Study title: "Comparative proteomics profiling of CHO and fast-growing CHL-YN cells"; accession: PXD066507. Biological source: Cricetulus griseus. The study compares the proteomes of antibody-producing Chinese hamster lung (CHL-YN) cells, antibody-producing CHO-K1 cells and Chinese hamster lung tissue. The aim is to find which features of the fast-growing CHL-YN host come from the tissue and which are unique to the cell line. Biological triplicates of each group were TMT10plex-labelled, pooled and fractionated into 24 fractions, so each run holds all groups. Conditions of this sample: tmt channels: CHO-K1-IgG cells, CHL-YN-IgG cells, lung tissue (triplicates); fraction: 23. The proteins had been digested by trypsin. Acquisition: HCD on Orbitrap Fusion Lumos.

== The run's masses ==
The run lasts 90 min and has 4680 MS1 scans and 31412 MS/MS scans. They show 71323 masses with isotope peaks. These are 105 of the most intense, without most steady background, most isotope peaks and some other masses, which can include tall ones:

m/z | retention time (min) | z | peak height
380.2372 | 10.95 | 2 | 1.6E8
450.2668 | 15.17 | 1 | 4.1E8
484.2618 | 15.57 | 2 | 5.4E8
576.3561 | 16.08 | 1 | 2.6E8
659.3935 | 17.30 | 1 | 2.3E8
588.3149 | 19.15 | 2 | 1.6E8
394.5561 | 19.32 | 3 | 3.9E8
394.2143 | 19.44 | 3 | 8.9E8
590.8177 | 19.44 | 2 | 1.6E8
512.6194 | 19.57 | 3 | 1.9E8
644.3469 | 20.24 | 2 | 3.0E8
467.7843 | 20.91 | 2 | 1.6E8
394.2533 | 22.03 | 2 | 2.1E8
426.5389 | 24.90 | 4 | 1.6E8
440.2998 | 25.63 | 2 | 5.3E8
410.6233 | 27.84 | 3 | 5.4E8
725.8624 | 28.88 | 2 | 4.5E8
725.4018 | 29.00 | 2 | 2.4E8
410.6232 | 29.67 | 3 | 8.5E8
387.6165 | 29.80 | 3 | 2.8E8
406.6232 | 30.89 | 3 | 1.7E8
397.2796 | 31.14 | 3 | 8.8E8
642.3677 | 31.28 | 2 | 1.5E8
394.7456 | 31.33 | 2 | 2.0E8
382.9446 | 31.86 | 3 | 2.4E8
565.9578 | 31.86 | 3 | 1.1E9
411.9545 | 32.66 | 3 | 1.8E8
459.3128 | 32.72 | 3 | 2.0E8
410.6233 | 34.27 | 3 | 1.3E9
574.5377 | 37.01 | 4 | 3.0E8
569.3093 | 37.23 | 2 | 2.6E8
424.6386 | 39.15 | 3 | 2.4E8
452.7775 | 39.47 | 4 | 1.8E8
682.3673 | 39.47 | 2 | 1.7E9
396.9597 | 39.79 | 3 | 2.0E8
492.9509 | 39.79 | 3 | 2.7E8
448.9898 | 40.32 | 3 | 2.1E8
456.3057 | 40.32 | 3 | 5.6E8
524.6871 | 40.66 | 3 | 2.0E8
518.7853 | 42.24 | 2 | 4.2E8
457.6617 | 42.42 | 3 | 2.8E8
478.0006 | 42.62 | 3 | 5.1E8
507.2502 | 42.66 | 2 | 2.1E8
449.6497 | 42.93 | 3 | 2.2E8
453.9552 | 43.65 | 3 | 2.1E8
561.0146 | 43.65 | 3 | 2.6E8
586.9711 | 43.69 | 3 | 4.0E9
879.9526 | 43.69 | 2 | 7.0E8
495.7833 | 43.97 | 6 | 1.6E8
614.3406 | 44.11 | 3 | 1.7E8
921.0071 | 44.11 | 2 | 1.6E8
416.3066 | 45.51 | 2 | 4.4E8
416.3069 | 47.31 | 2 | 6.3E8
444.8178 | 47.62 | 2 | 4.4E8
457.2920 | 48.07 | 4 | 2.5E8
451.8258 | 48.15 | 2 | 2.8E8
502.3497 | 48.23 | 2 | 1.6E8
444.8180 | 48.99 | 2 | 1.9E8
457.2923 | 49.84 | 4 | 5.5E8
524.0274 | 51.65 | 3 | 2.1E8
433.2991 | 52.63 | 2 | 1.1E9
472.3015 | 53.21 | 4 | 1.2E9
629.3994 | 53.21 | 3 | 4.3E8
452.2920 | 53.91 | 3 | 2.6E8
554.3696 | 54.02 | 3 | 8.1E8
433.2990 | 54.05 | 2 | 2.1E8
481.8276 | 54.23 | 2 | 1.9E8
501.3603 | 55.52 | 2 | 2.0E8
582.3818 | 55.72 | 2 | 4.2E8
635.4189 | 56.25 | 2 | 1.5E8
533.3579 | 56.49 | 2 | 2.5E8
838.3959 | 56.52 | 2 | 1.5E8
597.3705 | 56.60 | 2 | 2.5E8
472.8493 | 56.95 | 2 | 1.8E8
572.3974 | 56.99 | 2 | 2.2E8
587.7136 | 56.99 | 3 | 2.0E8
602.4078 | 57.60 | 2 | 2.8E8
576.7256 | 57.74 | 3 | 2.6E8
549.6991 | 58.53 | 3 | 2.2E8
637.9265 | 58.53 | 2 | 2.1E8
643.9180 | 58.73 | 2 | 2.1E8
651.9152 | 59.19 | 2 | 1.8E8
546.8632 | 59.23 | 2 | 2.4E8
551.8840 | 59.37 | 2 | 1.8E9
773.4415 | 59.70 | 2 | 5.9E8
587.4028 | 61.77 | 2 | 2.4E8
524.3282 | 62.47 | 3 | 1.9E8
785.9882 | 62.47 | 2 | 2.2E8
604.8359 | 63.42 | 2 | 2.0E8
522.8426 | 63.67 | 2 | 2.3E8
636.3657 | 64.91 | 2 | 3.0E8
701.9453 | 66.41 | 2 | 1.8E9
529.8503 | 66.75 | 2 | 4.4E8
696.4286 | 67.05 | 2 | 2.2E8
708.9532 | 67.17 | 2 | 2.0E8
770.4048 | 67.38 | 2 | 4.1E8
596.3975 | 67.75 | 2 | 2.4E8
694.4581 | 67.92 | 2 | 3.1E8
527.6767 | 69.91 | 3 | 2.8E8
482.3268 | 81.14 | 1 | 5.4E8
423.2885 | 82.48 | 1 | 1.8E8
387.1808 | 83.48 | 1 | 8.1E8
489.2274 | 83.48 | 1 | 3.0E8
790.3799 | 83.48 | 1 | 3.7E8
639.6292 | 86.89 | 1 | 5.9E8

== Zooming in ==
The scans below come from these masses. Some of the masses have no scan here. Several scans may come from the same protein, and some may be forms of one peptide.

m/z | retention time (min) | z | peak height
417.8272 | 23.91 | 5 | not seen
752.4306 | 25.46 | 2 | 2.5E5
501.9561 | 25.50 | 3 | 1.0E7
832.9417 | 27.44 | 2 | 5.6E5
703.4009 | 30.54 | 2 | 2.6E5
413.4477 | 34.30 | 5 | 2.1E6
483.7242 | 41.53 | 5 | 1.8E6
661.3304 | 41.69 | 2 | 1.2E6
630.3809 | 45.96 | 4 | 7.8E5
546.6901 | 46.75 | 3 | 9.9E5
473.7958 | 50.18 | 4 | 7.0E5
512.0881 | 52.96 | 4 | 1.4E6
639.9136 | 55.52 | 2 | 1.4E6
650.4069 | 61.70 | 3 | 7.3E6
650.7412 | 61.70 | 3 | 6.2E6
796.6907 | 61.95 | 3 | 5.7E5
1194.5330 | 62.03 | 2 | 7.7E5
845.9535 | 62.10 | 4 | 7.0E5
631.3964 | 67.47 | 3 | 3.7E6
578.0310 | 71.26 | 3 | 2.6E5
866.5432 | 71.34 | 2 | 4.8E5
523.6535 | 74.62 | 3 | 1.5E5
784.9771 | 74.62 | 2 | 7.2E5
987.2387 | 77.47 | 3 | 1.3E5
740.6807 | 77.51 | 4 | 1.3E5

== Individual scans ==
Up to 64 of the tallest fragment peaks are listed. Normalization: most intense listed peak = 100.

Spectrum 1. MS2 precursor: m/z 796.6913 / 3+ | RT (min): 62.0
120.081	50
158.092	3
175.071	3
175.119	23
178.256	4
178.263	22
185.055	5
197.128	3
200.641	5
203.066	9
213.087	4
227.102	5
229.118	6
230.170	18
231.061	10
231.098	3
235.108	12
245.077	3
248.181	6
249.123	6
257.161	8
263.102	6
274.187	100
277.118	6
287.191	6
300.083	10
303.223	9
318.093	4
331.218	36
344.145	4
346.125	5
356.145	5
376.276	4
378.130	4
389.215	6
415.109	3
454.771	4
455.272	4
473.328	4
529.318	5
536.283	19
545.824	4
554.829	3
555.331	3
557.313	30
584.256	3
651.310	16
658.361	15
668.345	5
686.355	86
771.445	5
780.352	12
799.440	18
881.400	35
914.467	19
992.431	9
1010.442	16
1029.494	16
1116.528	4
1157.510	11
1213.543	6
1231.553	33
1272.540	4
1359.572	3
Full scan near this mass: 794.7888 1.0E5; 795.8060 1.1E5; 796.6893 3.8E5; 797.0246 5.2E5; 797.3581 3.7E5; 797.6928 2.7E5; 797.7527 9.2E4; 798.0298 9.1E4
Peak identities: 175.12 y1 +R; 274.19 y2 +V; 389.22 y3 +D; 536.28 y4 +F; 651.31 y5 +D; 780.35 y6 +E; 881.40 y7 +T; 1010.44 y8 +E; 1157.51 y9 +F; 1272.54 y10 +D; 1359.57 y11 +S; 331.22 b1 +(tmt)-T; 557.31 b3 +PE; 686.36 b4 +E; 799.44 b5 +L; 914.47 b6 +D; 1029.49 b7 +D; 1116.53 b8 +S; 1231.55 b9 +D; 158.09 y1-NH3; 257.16 y2-NH3; 992.43 y8-H2O; 668.35 b4-H2O; 1213.54 b9-H2O; 303.22 a1; 529.32 a3; 658.36 a4; 771.45 a5; 175.07 internal-DS-CO; 185.06 internal-DS-H2O; 203.07 internal-DS; 213.09 internal-ET-H2O; 227.10 internal-PE; 229.12 internal-LD; 231.06 internal-DD; 231.10 internal-ET; 235.11 internal-DF-CO; 245.08 internal-ED; 249.12 internal-FE-CO; 263.10 internal-DF; 277.12 internal-FE; 300.08 internal-DDS-H2O; 318.09 internal-DDS; 344.15 internal-LDD; 346.13 internal-TED; 356.15 internal-PEE; 378.13 internal-DFD; 584.26 internal-PEELD; 120.08 Imm-F; 230.17 cleaved tag
Match: (tmt)-TPEELDDSDFETEDFDVR [firm, 99%]

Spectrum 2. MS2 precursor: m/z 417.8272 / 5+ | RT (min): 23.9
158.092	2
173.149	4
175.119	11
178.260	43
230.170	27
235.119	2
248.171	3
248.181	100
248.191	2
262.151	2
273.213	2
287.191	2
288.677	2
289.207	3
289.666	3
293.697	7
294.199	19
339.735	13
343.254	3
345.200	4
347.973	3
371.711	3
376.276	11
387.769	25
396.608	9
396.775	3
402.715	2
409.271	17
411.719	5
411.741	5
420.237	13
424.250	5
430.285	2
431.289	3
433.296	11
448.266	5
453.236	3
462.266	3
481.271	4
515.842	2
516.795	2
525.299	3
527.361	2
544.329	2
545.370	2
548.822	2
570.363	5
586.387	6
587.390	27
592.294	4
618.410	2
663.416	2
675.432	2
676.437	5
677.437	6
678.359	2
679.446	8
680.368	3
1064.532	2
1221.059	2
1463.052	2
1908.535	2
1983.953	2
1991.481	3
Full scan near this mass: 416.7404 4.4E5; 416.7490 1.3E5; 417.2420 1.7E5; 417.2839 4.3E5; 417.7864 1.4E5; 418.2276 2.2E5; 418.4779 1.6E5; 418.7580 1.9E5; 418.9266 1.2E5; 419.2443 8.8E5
Peak identities: no ion series assigned
Match: no reliable match

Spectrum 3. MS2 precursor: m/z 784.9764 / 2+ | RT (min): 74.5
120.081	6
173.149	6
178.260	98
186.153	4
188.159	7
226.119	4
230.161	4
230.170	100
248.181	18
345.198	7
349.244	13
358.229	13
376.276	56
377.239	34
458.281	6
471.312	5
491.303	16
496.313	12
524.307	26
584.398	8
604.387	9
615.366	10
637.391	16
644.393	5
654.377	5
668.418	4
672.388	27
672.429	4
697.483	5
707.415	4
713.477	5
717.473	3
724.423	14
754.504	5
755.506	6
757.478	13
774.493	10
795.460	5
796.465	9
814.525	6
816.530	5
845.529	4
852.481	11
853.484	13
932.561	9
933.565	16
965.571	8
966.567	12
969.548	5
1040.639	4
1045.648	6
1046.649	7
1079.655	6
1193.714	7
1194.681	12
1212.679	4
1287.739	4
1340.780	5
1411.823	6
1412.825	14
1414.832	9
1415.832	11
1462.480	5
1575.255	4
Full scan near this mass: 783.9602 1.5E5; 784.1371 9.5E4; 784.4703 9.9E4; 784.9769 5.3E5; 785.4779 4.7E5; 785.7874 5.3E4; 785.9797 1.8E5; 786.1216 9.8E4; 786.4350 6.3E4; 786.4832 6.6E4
Peak identities: 376.28 y1 +K(tmt); 491.30 y2 +D; 604.39 y3 +I; 717.47 y4 +L; 774.49 y5 +G; 845.53 y6 +A; 932.56 y7 +S; 1045.65 y8 +L; 377.24 b1 +(tmt)-F; 524.31 b2 +F; 637.39 b3 +L; 724.42 b4 +S; 795.46 b5 +A; 852.48 b6 +G; 965.57 b7 +L; 349.24 a1; 496.31 a2; 120.08 Imm-F; 230.17 cleaved tag; 1046.65 y8 iso1
Match: (tmt)-FFLSAGLIDK(tmt) [firm, 99%]

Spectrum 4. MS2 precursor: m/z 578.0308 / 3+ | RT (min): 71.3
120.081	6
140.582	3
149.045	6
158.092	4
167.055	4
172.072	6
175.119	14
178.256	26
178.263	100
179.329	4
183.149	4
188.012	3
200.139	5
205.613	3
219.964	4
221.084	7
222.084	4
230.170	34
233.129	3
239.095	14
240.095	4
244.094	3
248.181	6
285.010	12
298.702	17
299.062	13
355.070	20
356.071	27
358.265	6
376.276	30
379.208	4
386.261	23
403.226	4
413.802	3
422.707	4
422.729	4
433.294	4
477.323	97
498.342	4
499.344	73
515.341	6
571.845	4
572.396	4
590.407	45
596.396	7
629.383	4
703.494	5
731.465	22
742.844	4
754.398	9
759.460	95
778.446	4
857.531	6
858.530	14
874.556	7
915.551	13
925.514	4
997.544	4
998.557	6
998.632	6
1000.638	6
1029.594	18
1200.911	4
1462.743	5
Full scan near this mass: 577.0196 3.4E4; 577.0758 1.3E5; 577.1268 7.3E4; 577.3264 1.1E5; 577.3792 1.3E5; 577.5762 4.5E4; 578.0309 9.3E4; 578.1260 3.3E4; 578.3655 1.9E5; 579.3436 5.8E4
Peak identities: 376.28 y1 +K(tmt); 477.32 y2 +T; 590.41 y3 +I; 703.49 y4 +L; 874.56 y6 +GN; 386.26 b2 +(tmt)-GV; 499.34 b3 +L; 596.40 b4 +P; 759.46 b5 +Y; 858.53 b6 +V; 915.55 b7 +G; 1029.59 b8 +N; 572.40 y3-H2O; 857.53 y6-NH3; 358.27 a2; 731.47 a5; 172.07 internal-GN; 230.17 cleaved tag
Match: (tmt)-GVLPYVGNLITK(tmt) [firm, 99%]

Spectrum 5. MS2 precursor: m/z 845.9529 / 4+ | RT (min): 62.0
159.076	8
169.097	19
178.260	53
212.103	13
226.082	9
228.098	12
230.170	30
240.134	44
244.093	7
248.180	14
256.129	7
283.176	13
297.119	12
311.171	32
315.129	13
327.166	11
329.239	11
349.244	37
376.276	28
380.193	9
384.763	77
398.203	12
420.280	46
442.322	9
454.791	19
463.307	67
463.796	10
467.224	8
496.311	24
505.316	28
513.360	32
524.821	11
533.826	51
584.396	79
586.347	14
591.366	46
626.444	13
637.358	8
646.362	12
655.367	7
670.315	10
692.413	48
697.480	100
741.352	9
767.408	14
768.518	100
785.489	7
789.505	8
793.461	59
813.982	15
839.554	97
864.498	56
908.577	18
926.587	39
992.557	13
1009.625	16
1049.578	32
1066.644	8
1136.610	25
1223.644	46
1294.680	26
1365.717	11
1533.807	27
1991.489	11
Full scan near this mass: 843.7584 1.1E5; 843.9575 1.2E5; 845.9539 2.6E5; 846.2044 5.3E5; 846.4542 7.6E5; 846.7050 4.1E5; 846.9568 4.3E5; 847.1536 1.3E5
Peak identities: 376.28 y1 +K(tmt); 463.31 y2 +S; 591.37 y3 +Q; 692.41 y4 +T; 793.46 y5 +T; 864.50 y6 +A; 992.56 y7 +Q; 1049.58 y8 +G; 1136.61 y9 +S; 1223.64 y10 +S; 1294.68 y11 +A; 1365.72 y12 +A; 1533.81 y14 +PA; 767.41 y14++; 329.24 b1 +(tmt)-V; 442.32 b2 +L; 513.36 b3 +A; 584.40 b4 +A; 697.48 b5 +L; 768.52 b6 +A; 839.55 b7 +A; 926.59 b8 +S; 908.58 b8-H2O; 1009.63 b9-H2O; 1066.64 b10-H2O; 159.08 internal-AS; 169.10 internal-AP; 240.13 internal-APA; 256.13 internal-SAP; 311.17 internal-APAA; 327.17 internal-SAPA; 398.20 internal-PAAAS; 230.17 cleaved tag
Match: (tmt)-VLAALAASTGSSSVASSSAPAAASSGQATTQSK(tmt) [firm, 99%]

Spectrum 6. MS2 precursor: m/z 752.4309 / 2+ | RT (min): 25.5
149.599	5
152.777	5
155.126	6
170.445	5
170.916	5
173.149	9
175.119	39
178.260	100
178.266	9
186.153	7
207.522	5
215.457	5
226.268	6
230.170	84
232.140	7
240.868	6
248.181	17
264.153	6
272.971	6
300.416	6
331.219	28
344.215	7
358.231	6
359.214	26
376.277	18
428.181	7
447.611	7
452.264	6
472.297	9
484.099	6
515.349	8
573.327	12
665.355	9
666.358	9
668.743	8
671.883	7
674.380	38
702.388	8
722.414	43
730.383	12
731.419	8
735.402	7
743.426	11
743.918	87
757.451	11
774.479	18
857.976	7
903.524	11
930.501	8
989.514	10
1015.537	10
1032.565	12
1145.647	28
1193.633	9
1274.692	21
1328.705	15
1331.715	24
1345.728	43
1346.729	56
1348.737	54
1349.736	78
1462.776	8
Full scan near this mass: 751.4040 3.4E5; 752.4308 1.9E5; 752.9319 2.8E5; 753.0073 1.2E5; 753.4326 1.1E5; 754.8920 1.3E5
Peak identities: 175.12 y1 +R; 774.48 y4 +NQK(tmt); 903.52 y5 +E; 452.26 y5++; 1032.57 y6 +E; 1145.65 y7 +I; 573.33 y7++; 359.21 b1 +(tmt)-E; 472.30 b2 +I; 730.38 b4 +EE; 515.35 y2-NH3; 757.45 y4-NH3; 1015.54 y6-NH3; 331.22 a1; 702.39 a4; 743.43 precursor-H2O++; 743.92 precursor-NH3++; 230.17 cleaved tag
Match: (tmt)-EIEENQK(tmt)R [good, 95%]

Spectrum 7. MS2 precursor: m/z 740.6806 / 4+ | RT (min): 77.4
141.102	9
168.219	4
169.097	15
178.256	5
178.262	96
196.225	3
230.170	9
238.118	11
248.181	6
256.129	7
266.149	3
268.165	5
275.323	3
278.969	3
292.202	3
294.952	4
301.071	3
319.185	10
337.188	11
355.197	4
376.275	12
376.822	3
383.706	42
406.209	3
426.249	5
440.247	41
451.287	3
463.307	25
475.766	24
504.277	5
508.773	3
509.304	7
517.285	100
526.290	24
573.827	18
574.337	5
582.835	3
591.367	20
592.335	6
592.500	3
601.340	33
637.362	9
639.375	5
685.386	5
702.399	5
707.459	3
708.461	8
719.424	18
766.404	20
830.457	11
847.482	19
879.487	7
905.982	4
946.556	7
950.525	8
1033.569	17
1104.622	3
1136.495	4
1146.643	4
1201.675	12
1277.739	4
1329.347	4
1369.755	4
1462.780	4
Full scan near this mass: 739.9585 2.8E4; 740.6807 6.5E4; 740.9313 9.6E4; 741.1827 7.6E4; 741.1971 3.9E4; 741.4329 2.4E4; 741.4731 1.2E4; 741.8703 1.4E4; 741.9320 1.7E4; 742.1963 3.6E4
Peak identities: 376.28 y1 +K(tmt); 463.31 y2 +S; 591.37 y3 +Q; 719.42 y4 +Q; 847.48 y5 +Q; 946.56 y6 +V; 1104.62 y8 +AS; 1201.68 y9 +P; 601.34 y9++; 1369.76 y11 +PA; 685.39 y11++; 509.30 b3 +(tmt)-HAA; 637.36 b4 +Q; 319.19 b4++; 766.40 b5 +E; 383.71 b5++; 879.49 b6 +L; 440.25 b6++; 950.53 b7 +A; 475.77 b7++; 526.29 b8++ +T; 582.84 b9++ +L; 1277.74 b10 +L; 639.38 b10++; 574.34 y3-NH3; 702.40 y4-NH3; 830.46 y5-NH3; 592.34 y9-H2O++; 517.29 b8-H2O++; 1146.64 b9-H2O; 573.83 b9-H2O++; 141.10 internal-PA-CO; 169.10 internal-PA; 238.12 internal-PAS-H2O; 256.13 internal-PAS; 266.15 internal-PAP; 337.19 internal-PAPA; 355.20 internal-PASV; 230.17 cleaved tag
Match: (tmt)-HAAQELATLLLSLPAPASVQQQSK(tmt) [firm, 99%]

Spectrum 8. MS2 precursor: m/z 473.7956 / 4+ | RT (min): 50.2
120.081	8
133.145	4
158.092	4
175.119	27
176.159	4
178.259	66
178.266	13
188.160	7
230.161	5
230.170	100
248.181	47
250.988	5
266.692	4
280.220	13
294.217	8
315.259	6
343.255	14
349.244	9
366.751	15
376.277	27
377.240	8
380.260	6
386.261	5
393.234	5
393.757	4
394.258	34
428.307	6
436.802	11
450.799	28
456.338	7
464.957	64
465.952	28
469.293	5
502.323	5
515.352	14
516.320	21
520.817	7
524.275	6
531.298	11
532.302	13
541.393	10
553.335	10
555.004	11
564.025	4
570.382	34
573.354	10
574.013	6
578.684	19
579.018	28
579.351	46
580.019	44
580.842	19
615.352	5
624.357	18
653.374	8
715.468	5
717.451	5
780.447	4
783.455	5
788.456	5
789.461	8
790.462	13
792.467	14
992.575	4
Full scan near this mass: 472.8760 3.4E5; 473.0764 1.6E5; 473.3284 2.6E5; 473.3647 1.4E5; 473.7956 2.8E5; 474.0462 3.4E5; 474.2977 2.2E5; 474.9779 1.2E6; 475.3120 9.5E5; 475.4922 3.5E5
Peak identities: 175.12 y1 +R; 266.69 y2++ +K(tmt); 366.75 y4++ +SI; 992.58 y6 +ME; 553.34 y7++ +I; 653.37 y9++ +AE; 294.22 b1++ +(tmt)-K(tmt); 394.26 b3++ +AE; 450.80 b4++ +I; 516.32 b5++ +M; 580.84 b6++ +E; 624.36 b7++ +S; 573.35 b9+++ +IK(tmt); 158.09 y1-NH3; 515.35 y2-NH3; 715.47 y4-NH3; 615.35 b7-H2O++; 469.29 precursor-H2O++++; 230.17 cleaved tag
Match: (tmt)-K(tmt)AEIMESIK(tmt)R [firm, 99%]

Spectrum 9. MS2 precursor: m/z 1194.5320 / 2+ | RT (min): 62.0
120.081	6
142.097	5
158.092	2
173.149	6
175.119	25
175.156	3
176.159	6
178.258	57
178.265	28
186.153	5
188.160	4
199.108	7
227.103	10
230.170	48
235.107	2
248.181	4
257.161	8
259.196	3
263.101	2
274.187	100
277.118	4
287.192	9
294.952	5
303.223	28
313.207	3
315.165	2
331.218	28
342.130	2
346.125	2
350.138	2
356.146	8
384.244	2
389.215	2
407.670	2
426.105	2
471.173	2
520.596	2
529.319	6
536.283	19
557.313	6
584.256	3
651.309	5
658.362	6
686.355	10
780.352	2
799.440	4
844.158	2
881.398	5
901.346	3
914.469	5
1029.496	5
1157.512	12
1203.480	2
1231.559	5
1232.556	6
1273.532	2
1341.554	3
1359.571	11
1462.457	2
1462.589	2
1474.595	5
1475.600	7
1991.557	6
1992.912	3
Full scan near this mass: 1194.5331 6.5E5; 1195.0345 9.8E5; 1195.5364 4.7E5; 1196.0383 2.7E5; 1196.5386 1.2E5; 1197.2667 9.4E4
The same neutral mass as scan 1, at another charge and at about the same time. Shared peaks include scan 1's y2, y3, y4, y5, y6, y7, y9 and y11.
Peak identities: 175.12 y1 +R; 274.19 y2 +V; 389.22 y3 +D; 536.28 y4 +F; 651.31 y5 +D; 780.35 y6 +E; 881.40 y7 +T; 1157.51 y9 +FE; 1359.57 y11 +SD; 1474.60 y12 +D; 331.22 b1 +(tmt)-T; 557.31 b3 +PE; 686.36 b4 +E; 799.44 b5 +L; 914.47 b6 +D; 1029.50 b7 +D; 1231.56 b9 +SD; 158.09 y1-NH3; 257.16 y2-NH3; 1341.55 y11-H2O; 303.22 a1; 529.32 a3; 658.36 a4; 199.11 internal-PE-CO; 227.10 internal-PE; 235.11 internal-DF-CO; 263.10 internal-DF; 277.12 internal-FE; 346.13 internal-TED; 350.14 internal-SDF; 356.15 internal-PEE; 584.26 internal-PEELD; 120.08 Imm-F; 230.17 cleaved tag; 1232.56 b9 iso1; 1475.60 y12 iso1
Match: (tmt)-TPEELDDSDFETEDFDVR [firm, 99%]

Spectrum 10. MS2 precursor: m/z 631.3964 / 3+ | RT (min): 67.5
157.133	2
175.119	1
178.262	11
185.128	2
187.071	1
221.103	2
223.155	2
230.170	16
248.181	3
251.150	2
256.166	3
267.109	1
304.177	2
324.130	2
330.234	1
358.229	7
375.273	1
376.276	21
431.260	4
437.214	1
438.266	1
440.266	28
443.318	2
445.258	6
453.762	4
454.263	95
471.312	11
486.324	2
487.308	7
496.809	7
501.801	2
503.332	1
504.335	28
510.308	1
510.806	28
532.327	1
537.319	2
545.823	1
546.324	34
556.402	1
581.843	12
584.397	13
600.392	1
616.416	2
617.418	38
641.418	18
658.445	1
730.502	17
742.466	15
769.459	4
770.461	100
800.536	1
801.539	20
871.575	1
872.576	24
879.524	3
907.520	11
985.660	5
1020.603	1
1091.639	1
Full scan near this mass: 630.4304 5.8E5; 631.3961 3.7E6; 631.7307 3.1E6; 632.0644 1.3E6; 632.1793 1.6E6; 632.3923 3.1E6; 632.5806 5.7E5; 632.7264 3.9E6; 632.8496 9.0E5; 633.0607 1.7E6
Peak identities: 376.28 y1 +K(tmt); 504.34 y2 +Q; 617.42 y3 +L; 730.50 y4 +I; 801.54 y5 +A; 872.58 y6 +A; 985.66 y7 +L; 358.23 b1 +(tmt)-Q; 471.31 b2 +L; 584.40 b3 +L; 641.42 b4 +G; 770.46 b5 +E; 907.52 b6 +H; 454.26 b6++; 1020.60 b7 +L; 510.81 b7++; 1091.64 b8 +A; 546.32 b8++; 581.84 b9++ +A; 486.32 y2-H2O; 487.31 y2-NH3; 600.39 y3-NH3; 445.26 b6-H2O++; 501.80 b7-H2O++; 537.32 b8-H2O++; 330.23 a1; 443.32 a2; 556.40 a3; 742.47 a5; 879.52 a6; 157.13 internal-LA-CO; 185.13 internal-LA; 187.07 internal-GE; 223.16 internal-HL-CO; 251.15 internal-HL; 256.17 internal-LAA; 267.11 internal-EH; 324.13 internal-GEH; 437.21 internal-LGEH; 230.17 cleaved tag
Match: (tmt)-QLLGEHLAAILQK(tmt) [firm, 99%]

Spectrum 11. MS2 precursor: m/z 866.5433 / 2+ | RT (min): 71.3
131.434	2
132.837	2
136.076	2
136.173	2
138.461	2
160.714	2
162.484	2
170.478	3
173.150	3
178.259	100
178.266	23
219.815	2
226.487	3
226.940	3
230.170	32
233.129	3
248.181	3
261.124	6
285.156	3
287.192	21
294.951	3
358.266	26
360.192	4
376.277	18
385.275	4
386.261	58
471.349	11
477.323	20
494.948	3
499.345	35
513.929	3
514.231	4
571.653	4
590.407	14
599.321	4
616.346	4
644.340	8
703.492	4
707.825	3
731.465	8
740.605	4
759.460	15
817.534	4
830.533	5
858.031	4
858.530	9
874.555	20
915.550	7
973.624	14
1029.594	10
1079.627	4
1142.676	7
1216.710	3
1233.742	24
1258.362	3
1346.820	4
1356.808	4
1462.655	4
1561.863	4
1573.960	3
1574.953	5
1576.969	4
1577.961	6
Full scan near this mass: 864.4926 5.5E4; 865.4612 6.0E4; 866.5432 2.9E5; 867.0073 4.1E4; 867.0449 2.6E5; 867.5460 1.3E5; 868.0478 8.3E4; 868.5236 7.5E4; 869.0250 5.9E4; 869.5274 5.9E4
The same neutral mass as scan 4, at another charge and at about the same time. Shared peaks include that scan's b6, b7, b8, y1, y2, y3, y4 and y6.
Peak identities: 376.28 y1 +K(tmt); 477.32 y2 +T; 590.41 y3 +I; 703.49 y4 +L; 817.53 y5 +N; 874.56 y6 +G; 973.62 y7 +V; 1233.74 y9 +PY; 1346.82 y10 +L; 287.19 b1 +(tmt)-G; 386.26 b2 +V; 499.35 b3 +L; 759.46 b5 +PY; 858.53 b6 +V; 915.55 b7 +G; 1029.59 b8 +N; 1142.68 b9 +L; 1356.81 b11 +IT; 1216.71 y9-NH3; 358.27 a2; 471.35 a3; 731.47 a5; 830.53 a6; 858.03 precursor-NH3++; 233.13 internal-PY-CO; 261.12 internal-PY; 285.16 internal-GNL; 360.19 internal-PYV; 644.34 internal-PYVGNL; 136.08 Imm-Y; 230.17 cleaved tag
Match: (tmt)-GVLPYVGNLITK(tmt) [firm, 99%]

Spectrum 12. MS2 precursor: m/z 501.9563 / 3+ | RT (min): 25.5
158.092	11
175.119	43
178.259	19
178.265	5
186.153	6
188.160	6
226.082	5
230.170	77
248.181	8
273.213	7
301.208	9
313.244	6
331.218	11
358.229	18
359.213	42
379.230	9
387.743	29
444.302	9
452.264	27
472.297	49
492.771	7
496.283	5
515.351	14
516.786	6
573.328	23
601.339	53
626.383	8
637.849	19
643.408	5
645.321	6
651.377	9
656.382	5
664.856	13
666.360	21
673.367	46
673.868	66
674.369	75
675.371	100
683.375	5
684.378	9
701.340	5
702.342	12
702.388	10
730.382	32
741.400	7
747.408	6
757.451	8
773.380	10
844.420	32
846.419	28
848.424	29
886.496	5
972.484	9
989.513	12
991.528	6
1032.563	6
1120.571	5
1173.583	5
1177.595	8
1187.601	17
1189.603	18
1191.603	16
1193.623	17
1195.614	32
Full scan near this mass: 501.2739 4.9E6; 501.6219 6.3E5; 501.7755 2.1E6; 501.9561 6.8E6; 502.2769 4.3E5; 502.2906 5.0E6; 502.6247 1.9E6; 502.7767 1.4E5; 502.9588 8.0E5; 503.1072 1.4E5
The same neutral mass as scan 6, in a different charge state and at about the same time. Shared peaks include that scan's b1, b2, b4, y1, y5++, y6 and y7++.
Peak identities: 175.12 y1 +R; 387.74 y4++ +NQK(tmt); 452.26 y5++ +E; 1032.56 y6 +E; 516.79 y6++; 573.33 y7++ +I; 359.21 b1 +(tmt)-E; 472.30 b2 +I; 601.34 b3 +E; 730.38 b4 +E; 844.42 b5 +N; 972.48 b6 +Q; 158.09 y1-NH3; 515.35 y2-NH3; 643.41 y3-NH3; 757.45 y4-NH3; 379.23 y4-NH3++; 886.50 y5-NH3; 331.22 a1; 444.30 a2; 702.39 a4; 496.28 precursor-NH3+++; 230.17 cleaved tag
Match: (tmt)-EIEENQK(tmt)R [firm, 99%]

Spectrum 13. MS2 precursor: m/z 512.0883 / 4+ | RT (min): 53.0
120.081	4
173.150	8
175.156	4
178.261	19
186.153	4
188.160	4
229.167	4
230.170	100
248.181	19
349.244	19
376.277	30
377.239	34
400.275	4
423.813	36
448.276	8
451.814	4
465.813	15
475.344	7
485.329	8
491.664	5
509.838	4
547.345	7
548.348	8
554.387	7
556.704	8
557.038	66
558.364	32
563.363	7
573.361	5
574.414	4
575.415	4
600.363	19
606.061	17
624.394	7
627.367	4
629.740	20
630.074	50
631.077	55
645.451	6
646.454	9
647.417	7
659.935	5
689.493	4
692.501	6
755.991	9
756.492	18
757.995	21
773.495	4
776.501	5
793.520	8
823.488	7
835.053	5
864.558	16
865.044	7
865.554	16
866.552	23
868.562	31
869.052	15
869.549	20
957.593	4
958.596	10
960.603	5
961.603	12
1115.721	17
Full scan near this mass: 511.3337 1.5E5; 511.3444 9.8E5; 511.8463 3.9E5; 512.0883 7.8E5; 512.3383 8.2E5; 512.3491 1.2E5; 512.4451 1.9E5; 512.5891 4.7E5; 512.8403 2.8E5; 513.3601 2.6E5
Peak identities: 376.28 y1 +K(tmt); 423.81 y3++ +LK(tmt); 509.84 y5++ +GD; 1115.72 y6 +P; 558.36 y6++; 491.66 y7+++ +K(tmt); 835.05 y9++ +PV; 557.04 y9+++; 377.24 b1 +(tmt)-F; 573.36 b3 +PV; 465.81 b4++ +K(tmt); 600.36 b7++ +PGD; 349.24 a1; 554.39 internal-PVK(tmt); 627.37 internal-K(tmt)PGD; 823.49 internal-PVK(tmt)PGD; 120.08 Imm-F; 230.17 cleaved tag
Match: (tmt)-FPVK(tmt)PGDLK(tmt)K(tmt) [firm, 99%]

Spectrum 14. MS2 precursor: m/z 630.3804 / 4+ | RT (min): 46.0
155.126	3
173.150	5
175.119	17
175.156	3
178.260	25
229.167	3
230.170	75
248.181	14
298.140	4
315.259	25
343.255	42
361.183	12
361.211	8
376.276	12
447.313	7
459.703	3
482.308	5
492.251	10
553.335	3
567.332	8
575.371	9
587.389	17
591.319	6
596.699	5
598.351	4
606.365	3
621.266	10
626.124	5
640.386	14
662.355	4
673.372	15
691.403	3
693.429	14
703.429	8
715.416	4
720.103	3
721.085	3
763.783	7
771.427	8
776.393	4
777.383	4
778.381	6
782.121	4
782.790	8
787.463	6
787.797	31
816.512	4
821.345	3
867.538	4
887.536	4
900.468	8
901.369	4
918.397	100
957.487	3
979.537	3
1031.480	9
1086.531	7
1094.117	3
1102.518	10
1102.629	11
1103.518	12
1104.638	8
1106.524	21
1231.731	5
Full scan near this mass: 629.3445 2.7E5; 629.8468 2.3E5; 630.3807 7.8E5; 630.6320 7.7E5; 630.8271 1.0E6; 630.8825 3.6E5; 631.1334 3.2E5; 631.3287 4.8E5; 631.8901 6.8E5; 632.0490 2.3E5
Peak identities: 376.28 y1 +K(tmt); 447.31 y2 +A; 575.37 y3 +Q; 703.43 y4 +Q; 816.51 y5 +I; 587.39 y6++ +K(tmt); 693.43 y8++ +PD; 720.10 y13+++; 361.21 b1 +(tmt)-M; 492.25 b2 +M; 591.32 b3 +V; 662.36 b4 +A; 776.39 b5 +N; 567.33 b6++ +K(tmt); 673.37 b8++ +PD; 691.40 b12+++; 626.12 precursor-NH3++++; 230.17 cleaved tag
Match: (tmt)-MMVANK(tmt)PDK(tmt)IQQAK(tmt) [firm, 99%]
Probable second peptide in the scan: (tmt)-LPAEMEGER, charge 2, m/z 630.83; its peaks: 175.12 y1; 361.18 y3; 621.27 y5; 640.39 b4; 771.43 b5; 821.35 y7; 900.47 b6; 918.40 y8; 957.49 b7; 1086.53 b8

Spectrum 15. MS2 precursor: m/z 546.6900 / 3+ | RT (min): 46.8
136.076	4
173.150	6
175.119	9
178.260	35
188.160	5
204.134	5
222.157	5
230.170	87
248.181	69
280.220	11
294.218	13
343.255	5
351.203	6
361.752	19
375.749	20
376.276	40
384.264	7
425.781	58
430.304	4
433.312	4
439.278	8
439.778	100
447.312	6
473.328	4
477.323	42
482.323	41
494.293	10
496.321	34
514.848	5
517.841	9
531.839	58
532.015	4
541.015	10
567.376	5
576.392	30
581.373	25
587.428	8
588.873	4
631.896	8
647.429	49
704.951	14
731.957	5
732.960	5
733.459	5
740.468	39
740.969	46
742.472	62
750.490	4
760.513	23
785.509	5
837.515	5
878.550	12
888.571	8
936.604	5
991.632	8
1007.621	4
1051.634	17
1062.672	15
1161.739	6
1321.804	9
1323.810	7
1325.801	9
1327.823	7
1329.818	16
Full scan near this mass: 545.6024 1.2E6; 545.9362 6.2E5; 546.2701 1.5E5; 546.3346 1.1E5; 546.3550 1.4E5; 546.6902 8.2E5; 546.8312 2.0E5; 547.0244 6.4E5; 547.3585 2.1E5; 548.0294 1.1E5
Peak identities: 376.28 y1 +K(tmt); 477.32 y2 +T; 576.39 y3 +V; 647.43 y4 +A; 760.51 y5 +I; 888.57 y6 +Q; 1051.63 y7 +Y; 587.43 b1 +(tmt)-K(tmt); 294.22 b1++; 750.49 b2 +Y; 375.75 b2++; 878.55 b3 +Q; 439.78 b3++; 991.63 b4 +I; 496.32 b4++; 1062.67 b5 +A; 531.84 b5++; 1161.74 b6 +V; 581.37 b6++; 631.90 b7++ +T; 733.46 b2-NH3; 541.02 precursor-NH3+++; 136.08 Imm-Y; 230.17 cleaved tag
Match: (tmt)-K(tmt)YQIAVTK(tmt) [firm, 98%]

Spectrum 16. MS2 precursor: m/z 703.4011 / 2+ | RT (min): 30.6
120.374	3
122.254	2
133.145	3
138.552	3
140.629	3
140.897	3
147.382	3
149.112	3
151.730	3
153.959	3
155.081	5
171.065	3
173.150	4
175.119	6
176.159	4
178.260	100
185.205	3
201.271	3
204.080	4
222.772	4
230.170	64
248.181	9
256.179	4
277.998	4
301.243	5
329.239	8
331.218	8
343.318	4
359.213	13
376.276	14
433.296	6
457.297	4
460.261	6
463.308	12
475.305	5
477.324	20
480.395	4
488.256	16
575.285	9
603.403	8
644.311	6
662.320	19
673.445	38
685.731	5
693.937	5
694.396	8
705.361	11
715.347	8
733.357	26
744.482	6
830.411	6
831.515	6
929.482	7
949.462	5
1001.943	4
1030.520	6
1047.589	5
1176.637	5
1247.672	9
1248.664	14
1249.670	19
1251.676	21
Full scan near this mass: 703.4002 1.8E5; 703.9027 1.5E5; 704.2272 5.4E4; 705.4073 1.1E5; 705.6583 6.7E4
Peak identities: 376.28 y1 +K(tmt); 477.32 y2 +T; 673.45 y4 +PV; 744.48 y5 +A; 831.52 y6 +S; 1047.59 y8 +ES; 359.21 b1 +(tmt)-E; 488.26 b2 +E; 575.29 b3 +S; 662.32 b4 +S; 733.36 b5 +A; 830.41 b6 +P; 929.48 b7 +V; 1030.52 b8 +T; 644.31 b4-H2O; 715.35 b5-H2O; 331.22 a1; 460.26 a2; 705.36 a5; 694.40 precursor-H2O++; 230.17 cleaved tag
Match: (tmt)-EESSAPVTK(tmt) [firm, 99%]

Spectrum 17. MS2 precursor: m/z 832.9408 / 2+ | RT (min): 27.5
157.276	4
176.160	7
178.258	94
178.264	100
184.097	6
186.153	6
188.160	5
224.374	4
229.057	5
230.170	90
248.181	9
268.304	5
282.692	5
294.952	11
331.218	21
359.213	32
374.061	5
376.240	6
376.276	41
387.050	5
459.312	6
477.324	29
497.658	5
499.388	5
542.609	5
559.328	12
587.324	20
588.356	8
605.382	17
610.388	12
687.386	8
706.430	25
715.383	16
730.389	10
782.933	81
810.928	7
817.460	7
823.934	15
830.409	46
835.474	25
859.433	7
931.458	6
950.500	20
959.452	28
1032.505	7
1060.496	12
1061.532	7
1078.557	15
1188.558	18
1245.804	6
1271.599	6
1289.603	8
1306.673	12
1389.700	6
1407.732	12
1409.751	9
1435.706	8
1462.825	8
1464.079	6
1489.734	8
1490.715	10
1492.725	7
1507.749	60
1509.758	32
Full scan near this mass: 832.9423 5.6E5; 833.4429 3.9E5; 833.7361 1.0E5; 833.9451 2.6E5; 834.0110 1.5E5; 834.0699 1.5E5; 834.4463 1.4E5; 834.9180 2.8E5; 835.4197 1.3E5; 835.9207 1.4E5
Peak identities: 376.28 y1 +K(tmt); 477.32 y2 +T; 605.38 y3 +Q; 706.43 y4 +T; 835.47 y5 +E; 950.50 y6 +D; 1078.56 y7 +Q; 1306.67 y8 +K(succ); 359.21 b1 +(tmt)-E; 587.32 b2 +K(succ); 715.38 b3 +Q; 830.41 b4 +D; 959.45 b5 +E; 1060.50 b6 +T; 1188.56 b7 +Q; 1289.60 b8 +T; 459.31 y2-H2O; 588.36 y3-NH3; 817.46 y5-H2O; 1061.53 y7-NH3; 1271.60 b8-H2O; 331.22 a1; 559.33 a2; 687.39 a3; 931.46 a5; 1032.51 a6; 823.93 precursor-H2O++; 230.17 cleaved tag
Match: (tmt)-EK(succ)QDETQTK(tmt) [good, 90%]

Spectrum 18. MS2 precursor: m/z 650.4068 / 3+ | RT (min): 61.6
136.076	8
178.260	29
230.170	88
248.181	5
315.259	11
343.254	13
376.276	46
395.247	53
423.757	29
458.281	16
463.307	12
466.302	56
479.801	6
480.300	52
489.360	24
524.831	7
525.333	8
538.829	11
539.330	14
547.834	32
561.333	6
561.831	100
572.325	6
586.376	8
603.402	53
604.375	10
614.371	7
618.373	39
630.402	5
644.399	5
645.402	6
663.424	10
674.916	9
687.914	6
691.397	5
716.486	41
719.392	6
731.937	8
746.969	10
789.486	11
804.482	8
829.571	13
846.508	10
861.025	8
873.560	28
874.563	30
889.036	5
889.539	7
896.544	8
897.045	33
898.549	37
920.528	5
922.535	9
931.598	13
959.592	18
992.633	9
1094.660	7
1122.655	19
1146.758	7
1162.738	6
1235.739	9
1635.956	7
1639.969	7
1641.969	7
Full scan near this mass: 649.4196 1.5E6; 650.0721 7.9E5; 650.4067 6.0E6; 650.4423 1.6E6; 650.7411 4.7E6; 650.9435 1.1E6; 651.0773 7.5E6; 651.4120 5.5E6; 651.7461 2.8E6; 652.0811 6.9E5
Peak identities: 376.28 y1 +K(tmt); 463.31 y2 +S; 663.42 y4 +SL; 873.56 y6 +PL; 343.25 b1 +(tmt)-I; 458.28 b2 +D; 572.33 b3 +N; 719.39 b4 +F; 538.83 b5++ +K(tmt); 315.26 a1; 691.40 a4; 644.40 precursor-H2O+++; 230.17 cleaved tag; 539.33 b5++ iso1; 874.56 y6 iso1
Match: (tmt)-IDNFK(tmt)PLSLSK(tmt) [good, 90%]

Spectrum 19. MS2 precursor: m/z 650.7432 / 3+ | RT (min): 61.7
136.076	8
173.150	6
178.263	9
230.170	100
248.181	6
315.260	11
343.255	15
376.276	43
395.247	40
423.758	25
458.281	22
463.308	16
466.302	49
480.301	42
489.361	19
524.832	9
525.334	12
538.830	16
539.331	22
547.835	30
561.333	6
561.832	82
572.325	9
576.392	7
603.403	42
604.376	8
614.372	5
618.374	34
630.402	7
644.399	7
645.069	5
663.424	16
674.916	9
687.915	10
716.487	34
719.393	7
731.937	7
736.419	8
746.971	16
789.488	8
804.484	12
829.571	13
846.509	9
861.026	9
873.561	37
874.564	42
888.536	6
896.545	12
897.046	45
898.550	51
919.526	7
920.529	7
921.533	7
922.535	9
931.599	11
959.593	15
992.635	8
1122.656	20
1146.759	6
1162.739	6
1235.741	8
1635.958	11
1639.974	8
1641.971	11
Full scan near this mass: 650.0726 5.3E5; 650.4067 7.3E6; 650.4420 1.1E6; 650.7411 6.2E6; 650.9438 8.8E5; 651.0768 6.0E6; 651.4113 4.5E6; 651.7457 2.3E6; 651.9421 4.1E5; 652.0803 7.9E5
Peak identities: 376.28 y1 +K(tmt); 463.31 y2 +S; 576.39 y3 +L; 663.42 y4 +S; 873.56 y6 +PL; 343.26 b1 +(tmt)-I; 458.28 b2 +D; 572.33 b3 +N; 719.39 b4 +F; 538.83 b5++ +K(tmt); 315.26 a1; 644.40 precursor-H2O+++; 230.17 cleaved tag; 539.33 b5++ iso1; 874.56 y6 iso1
Match: (tmt)-IDNFK(tmt)PLSLSK(tmt) via the M+1 peak [firm, 99%]

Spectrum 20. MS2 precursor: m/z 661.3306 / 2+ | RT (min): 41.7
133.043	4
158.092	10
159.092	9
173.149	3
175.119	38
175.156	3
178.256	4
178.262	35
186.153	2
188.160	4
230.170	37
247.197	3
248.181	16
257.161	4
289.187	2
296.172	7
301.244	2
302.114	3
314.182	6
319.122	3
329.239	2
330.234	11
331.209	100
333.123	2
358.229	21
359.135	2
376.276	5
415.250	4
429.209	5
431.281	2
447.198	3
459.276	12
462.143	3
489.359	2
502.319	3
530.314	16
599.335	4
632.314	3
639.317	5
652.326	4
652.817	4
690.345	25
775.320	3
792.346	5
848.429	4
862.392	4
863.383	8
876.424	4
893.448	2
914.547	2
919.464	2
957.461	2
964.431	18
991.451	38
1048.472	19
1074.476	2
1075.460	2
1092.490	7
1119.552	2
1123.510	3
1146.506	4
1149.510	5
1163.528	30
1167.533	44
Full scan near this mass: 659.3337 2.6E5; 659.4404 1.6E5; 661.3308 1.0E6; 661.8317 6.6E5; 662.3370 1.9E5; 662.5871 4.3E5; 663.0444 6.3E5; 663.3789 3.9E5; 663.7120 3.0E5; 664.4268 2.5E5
Peak identities: 175.12 y1 +R; 331.21 y3 +GV; 632.31 y5 +WD; 792.35 y6 +C(cam); 863.38 y7 +A; 964.43 y8 +T; 358.23 b1 +(tmt)-Q; 459.28 b2 +T; 530.31 b3 +A; 690.35 b4 +C(cam); 876.42 b5 +W; 991.45 b6 +D; 1048.47 b7 +G; 158.09 y1-NH3; 257.16 y2-NH3; 314.18 y3-NH3; 429.21 y4-NH3; 775.32 y6-NH3; 330.23 a1; 431.28 a2; 502.32 a3; 848.43 a5; 652.33 precursor-H2O++; 652.82 precursor-NH3++; 302.11 internal-WD; 333.12 internal-TAC(cam); 359.14 internal-WDG; 462.14 internal-C(cam)WD; 133.04 Imm-C(cam); 159.09 Imm-W; 230.17 cleaved tag
Match: (tmt)-QTAC(cam)WDGVR [firm, 99%]

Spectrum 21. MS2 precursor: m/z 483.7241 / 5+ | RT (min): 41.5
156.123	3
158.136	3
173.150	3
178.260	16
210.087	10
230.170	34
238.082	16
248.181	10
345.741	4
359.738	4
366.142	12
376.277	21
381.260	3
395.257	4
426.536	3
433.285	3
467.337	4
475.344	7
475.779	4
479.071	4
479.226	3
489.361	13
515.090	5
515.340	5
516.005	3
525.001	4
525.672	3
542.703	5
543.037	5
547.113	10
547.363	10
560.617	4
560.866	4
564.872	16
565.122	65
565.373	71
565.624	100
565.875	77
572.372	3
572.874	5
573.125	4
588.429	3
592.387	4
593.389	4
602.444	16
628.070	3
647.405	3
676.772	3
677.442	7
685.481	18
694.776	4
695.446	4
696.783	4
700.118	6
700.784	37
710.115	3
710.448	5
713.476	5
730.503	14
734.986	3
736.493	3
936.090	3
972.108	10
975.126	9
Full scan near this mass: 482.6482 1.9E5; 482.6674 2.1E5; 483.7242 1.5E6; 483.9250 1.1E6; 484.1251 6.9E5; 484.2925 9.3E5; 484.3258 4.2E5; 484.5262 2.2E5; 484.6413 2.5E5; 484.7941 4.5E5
Peak identities: 376.28 y1 +K(tmt); 475.34 y2 +V; 588.43 y3 +L; 685.48 y4 +P; 467.34 y6+++ +K(tmt)K(tmt); 542.70 y8+++ +PE; 359.74 b2++ +(tmt)-MK(tmt); 395.26 b3++ +A; 230.17 cleaved tag; 543.04 y8+++ iso1
Match: (tmt)-MK(tmt)APEK(tmt)K(tmt)PLVK(tmt) [good, 90%]

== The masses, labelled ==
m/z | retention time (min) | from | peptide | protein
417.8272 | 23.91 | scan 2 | unknown | -
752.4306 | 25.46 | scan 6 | (tmt)-EIEENQK(tmt)R | Smc1a
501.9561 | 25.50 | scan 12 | (tmt)-EIEENQK(tmt)R | Smc1a
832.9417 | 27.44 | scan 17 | (tmt)-EK(succ)QDETQTK(tmt) | Ctnna1
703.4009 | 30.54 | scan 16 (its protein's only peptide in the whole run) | (tmt)-EESSAPVTK(tmt) | Dis3l2 (rests on one peptide)
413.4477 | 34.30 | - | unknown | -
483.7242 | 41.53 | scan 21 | (tmt)-MK(tmt)APEK(tmt)K(tmt)PLVK(tmt) | Ctnna1
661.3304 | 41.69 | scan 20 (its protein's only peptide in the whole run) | (tmt)-QTAC(cam)WDGVR | Thyn1 (rests on one peptide)
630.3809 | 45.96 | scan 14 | (tmt)-MMVANK(tmt)PDK(tmt)IQQAK(tmt) | Snx2
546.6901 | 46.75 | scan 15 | (tmt)-K(tmt)YQIAVTK(tmt) | Smc1a
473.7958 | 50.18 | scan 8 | (tmt)-K(tmt)AEIMESIK(tmt)R | Smc1a
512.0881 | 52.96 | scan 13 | (tmt)-FPVK(tmt)PGDLK(tmt)K(tmt) | a variant or close relative of Cullin-4B (A0A8C2LCL8)
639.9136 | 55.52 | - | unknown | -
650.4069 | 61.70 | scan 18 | (tmt)-IDNFK(tmt)PLSLSK(tmt) | Tmem43
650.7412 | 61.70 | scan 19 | (tmt)-IDNFK(tmt)PLSLSK(tmt) via the M+1 peak | Tmem43
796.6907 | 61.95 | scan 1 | (tmt)-TPEELDDSDFETEDFDVR | Ctnna1
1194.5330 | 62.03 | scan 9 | (tmt)-TPEELDDSDFETEDFDVR | Ctnna1
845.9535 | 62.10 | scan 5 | (tmt)-VLAALAASTGSSSVASSSAPAAASSGQATTQSK(tmt) | Ubr4
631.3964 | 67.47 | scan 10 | (tmt)-QLLGEHLAAILQK(tmt) | Cullin-4B (A0A8C2LCL8)
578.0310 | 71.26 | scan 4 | (tmt)-GVLPYVGNLITK(tmt) | Ubr4
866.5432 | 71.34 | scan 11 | (tmt)-GVLPYVGNLITK(tmt) | Ubr4
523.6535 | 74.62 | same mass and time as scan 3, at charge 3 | (tmt)-FFLSAGLIDK(tmt) | Tmem43
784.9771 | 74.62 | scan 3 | (tmt)-FFLSAGLIDK(tmt) | Tmem43
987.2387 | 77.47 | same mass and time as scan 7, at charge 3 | (tmt)-HAAQELATLLLSLPAPASVQQQSK(tmt) | Ubr4
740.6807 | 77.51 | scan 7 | (tmt)-HAAQELATLLLSLPAPASVQQQSK(tmt) | Ubr4

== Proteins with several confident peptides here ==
- Scans 1, 9, 17 and 21: 3 peptides of Catenin alpha-1 (Ctnna1, G3HEY9). These scans cover residues 634-651, 861-871 and 873-881 of its 906 residues.
- Scans 3, 18 and 19: 2 peptides of Transmembrane protein 43 (Tmem43, G3GS14). These scans cover residues 190-210 of its 400 residues.
- Scans 4, 5, 7 and 11: 3 peptides of E3 ubiquitin-protein ligase UBR4 isoform X2 (Ubr4, A0A9J7FF48). These scans cover residues 2513-2536, 3370-3402 and 4254-4265 of its 5233 residues.
- Scans 6, 8, 12 and 15: 3 peptides of Structural maintenance of chromosomes protein (Smc1a, G3H7U2). These scans cover residues 427-434, 500-509 and 529-536 of its 1233 residues.
- Scans 10 and 13: 2 peptides of Cullin-4B (A0A8C2LCL8) or of its close relatives.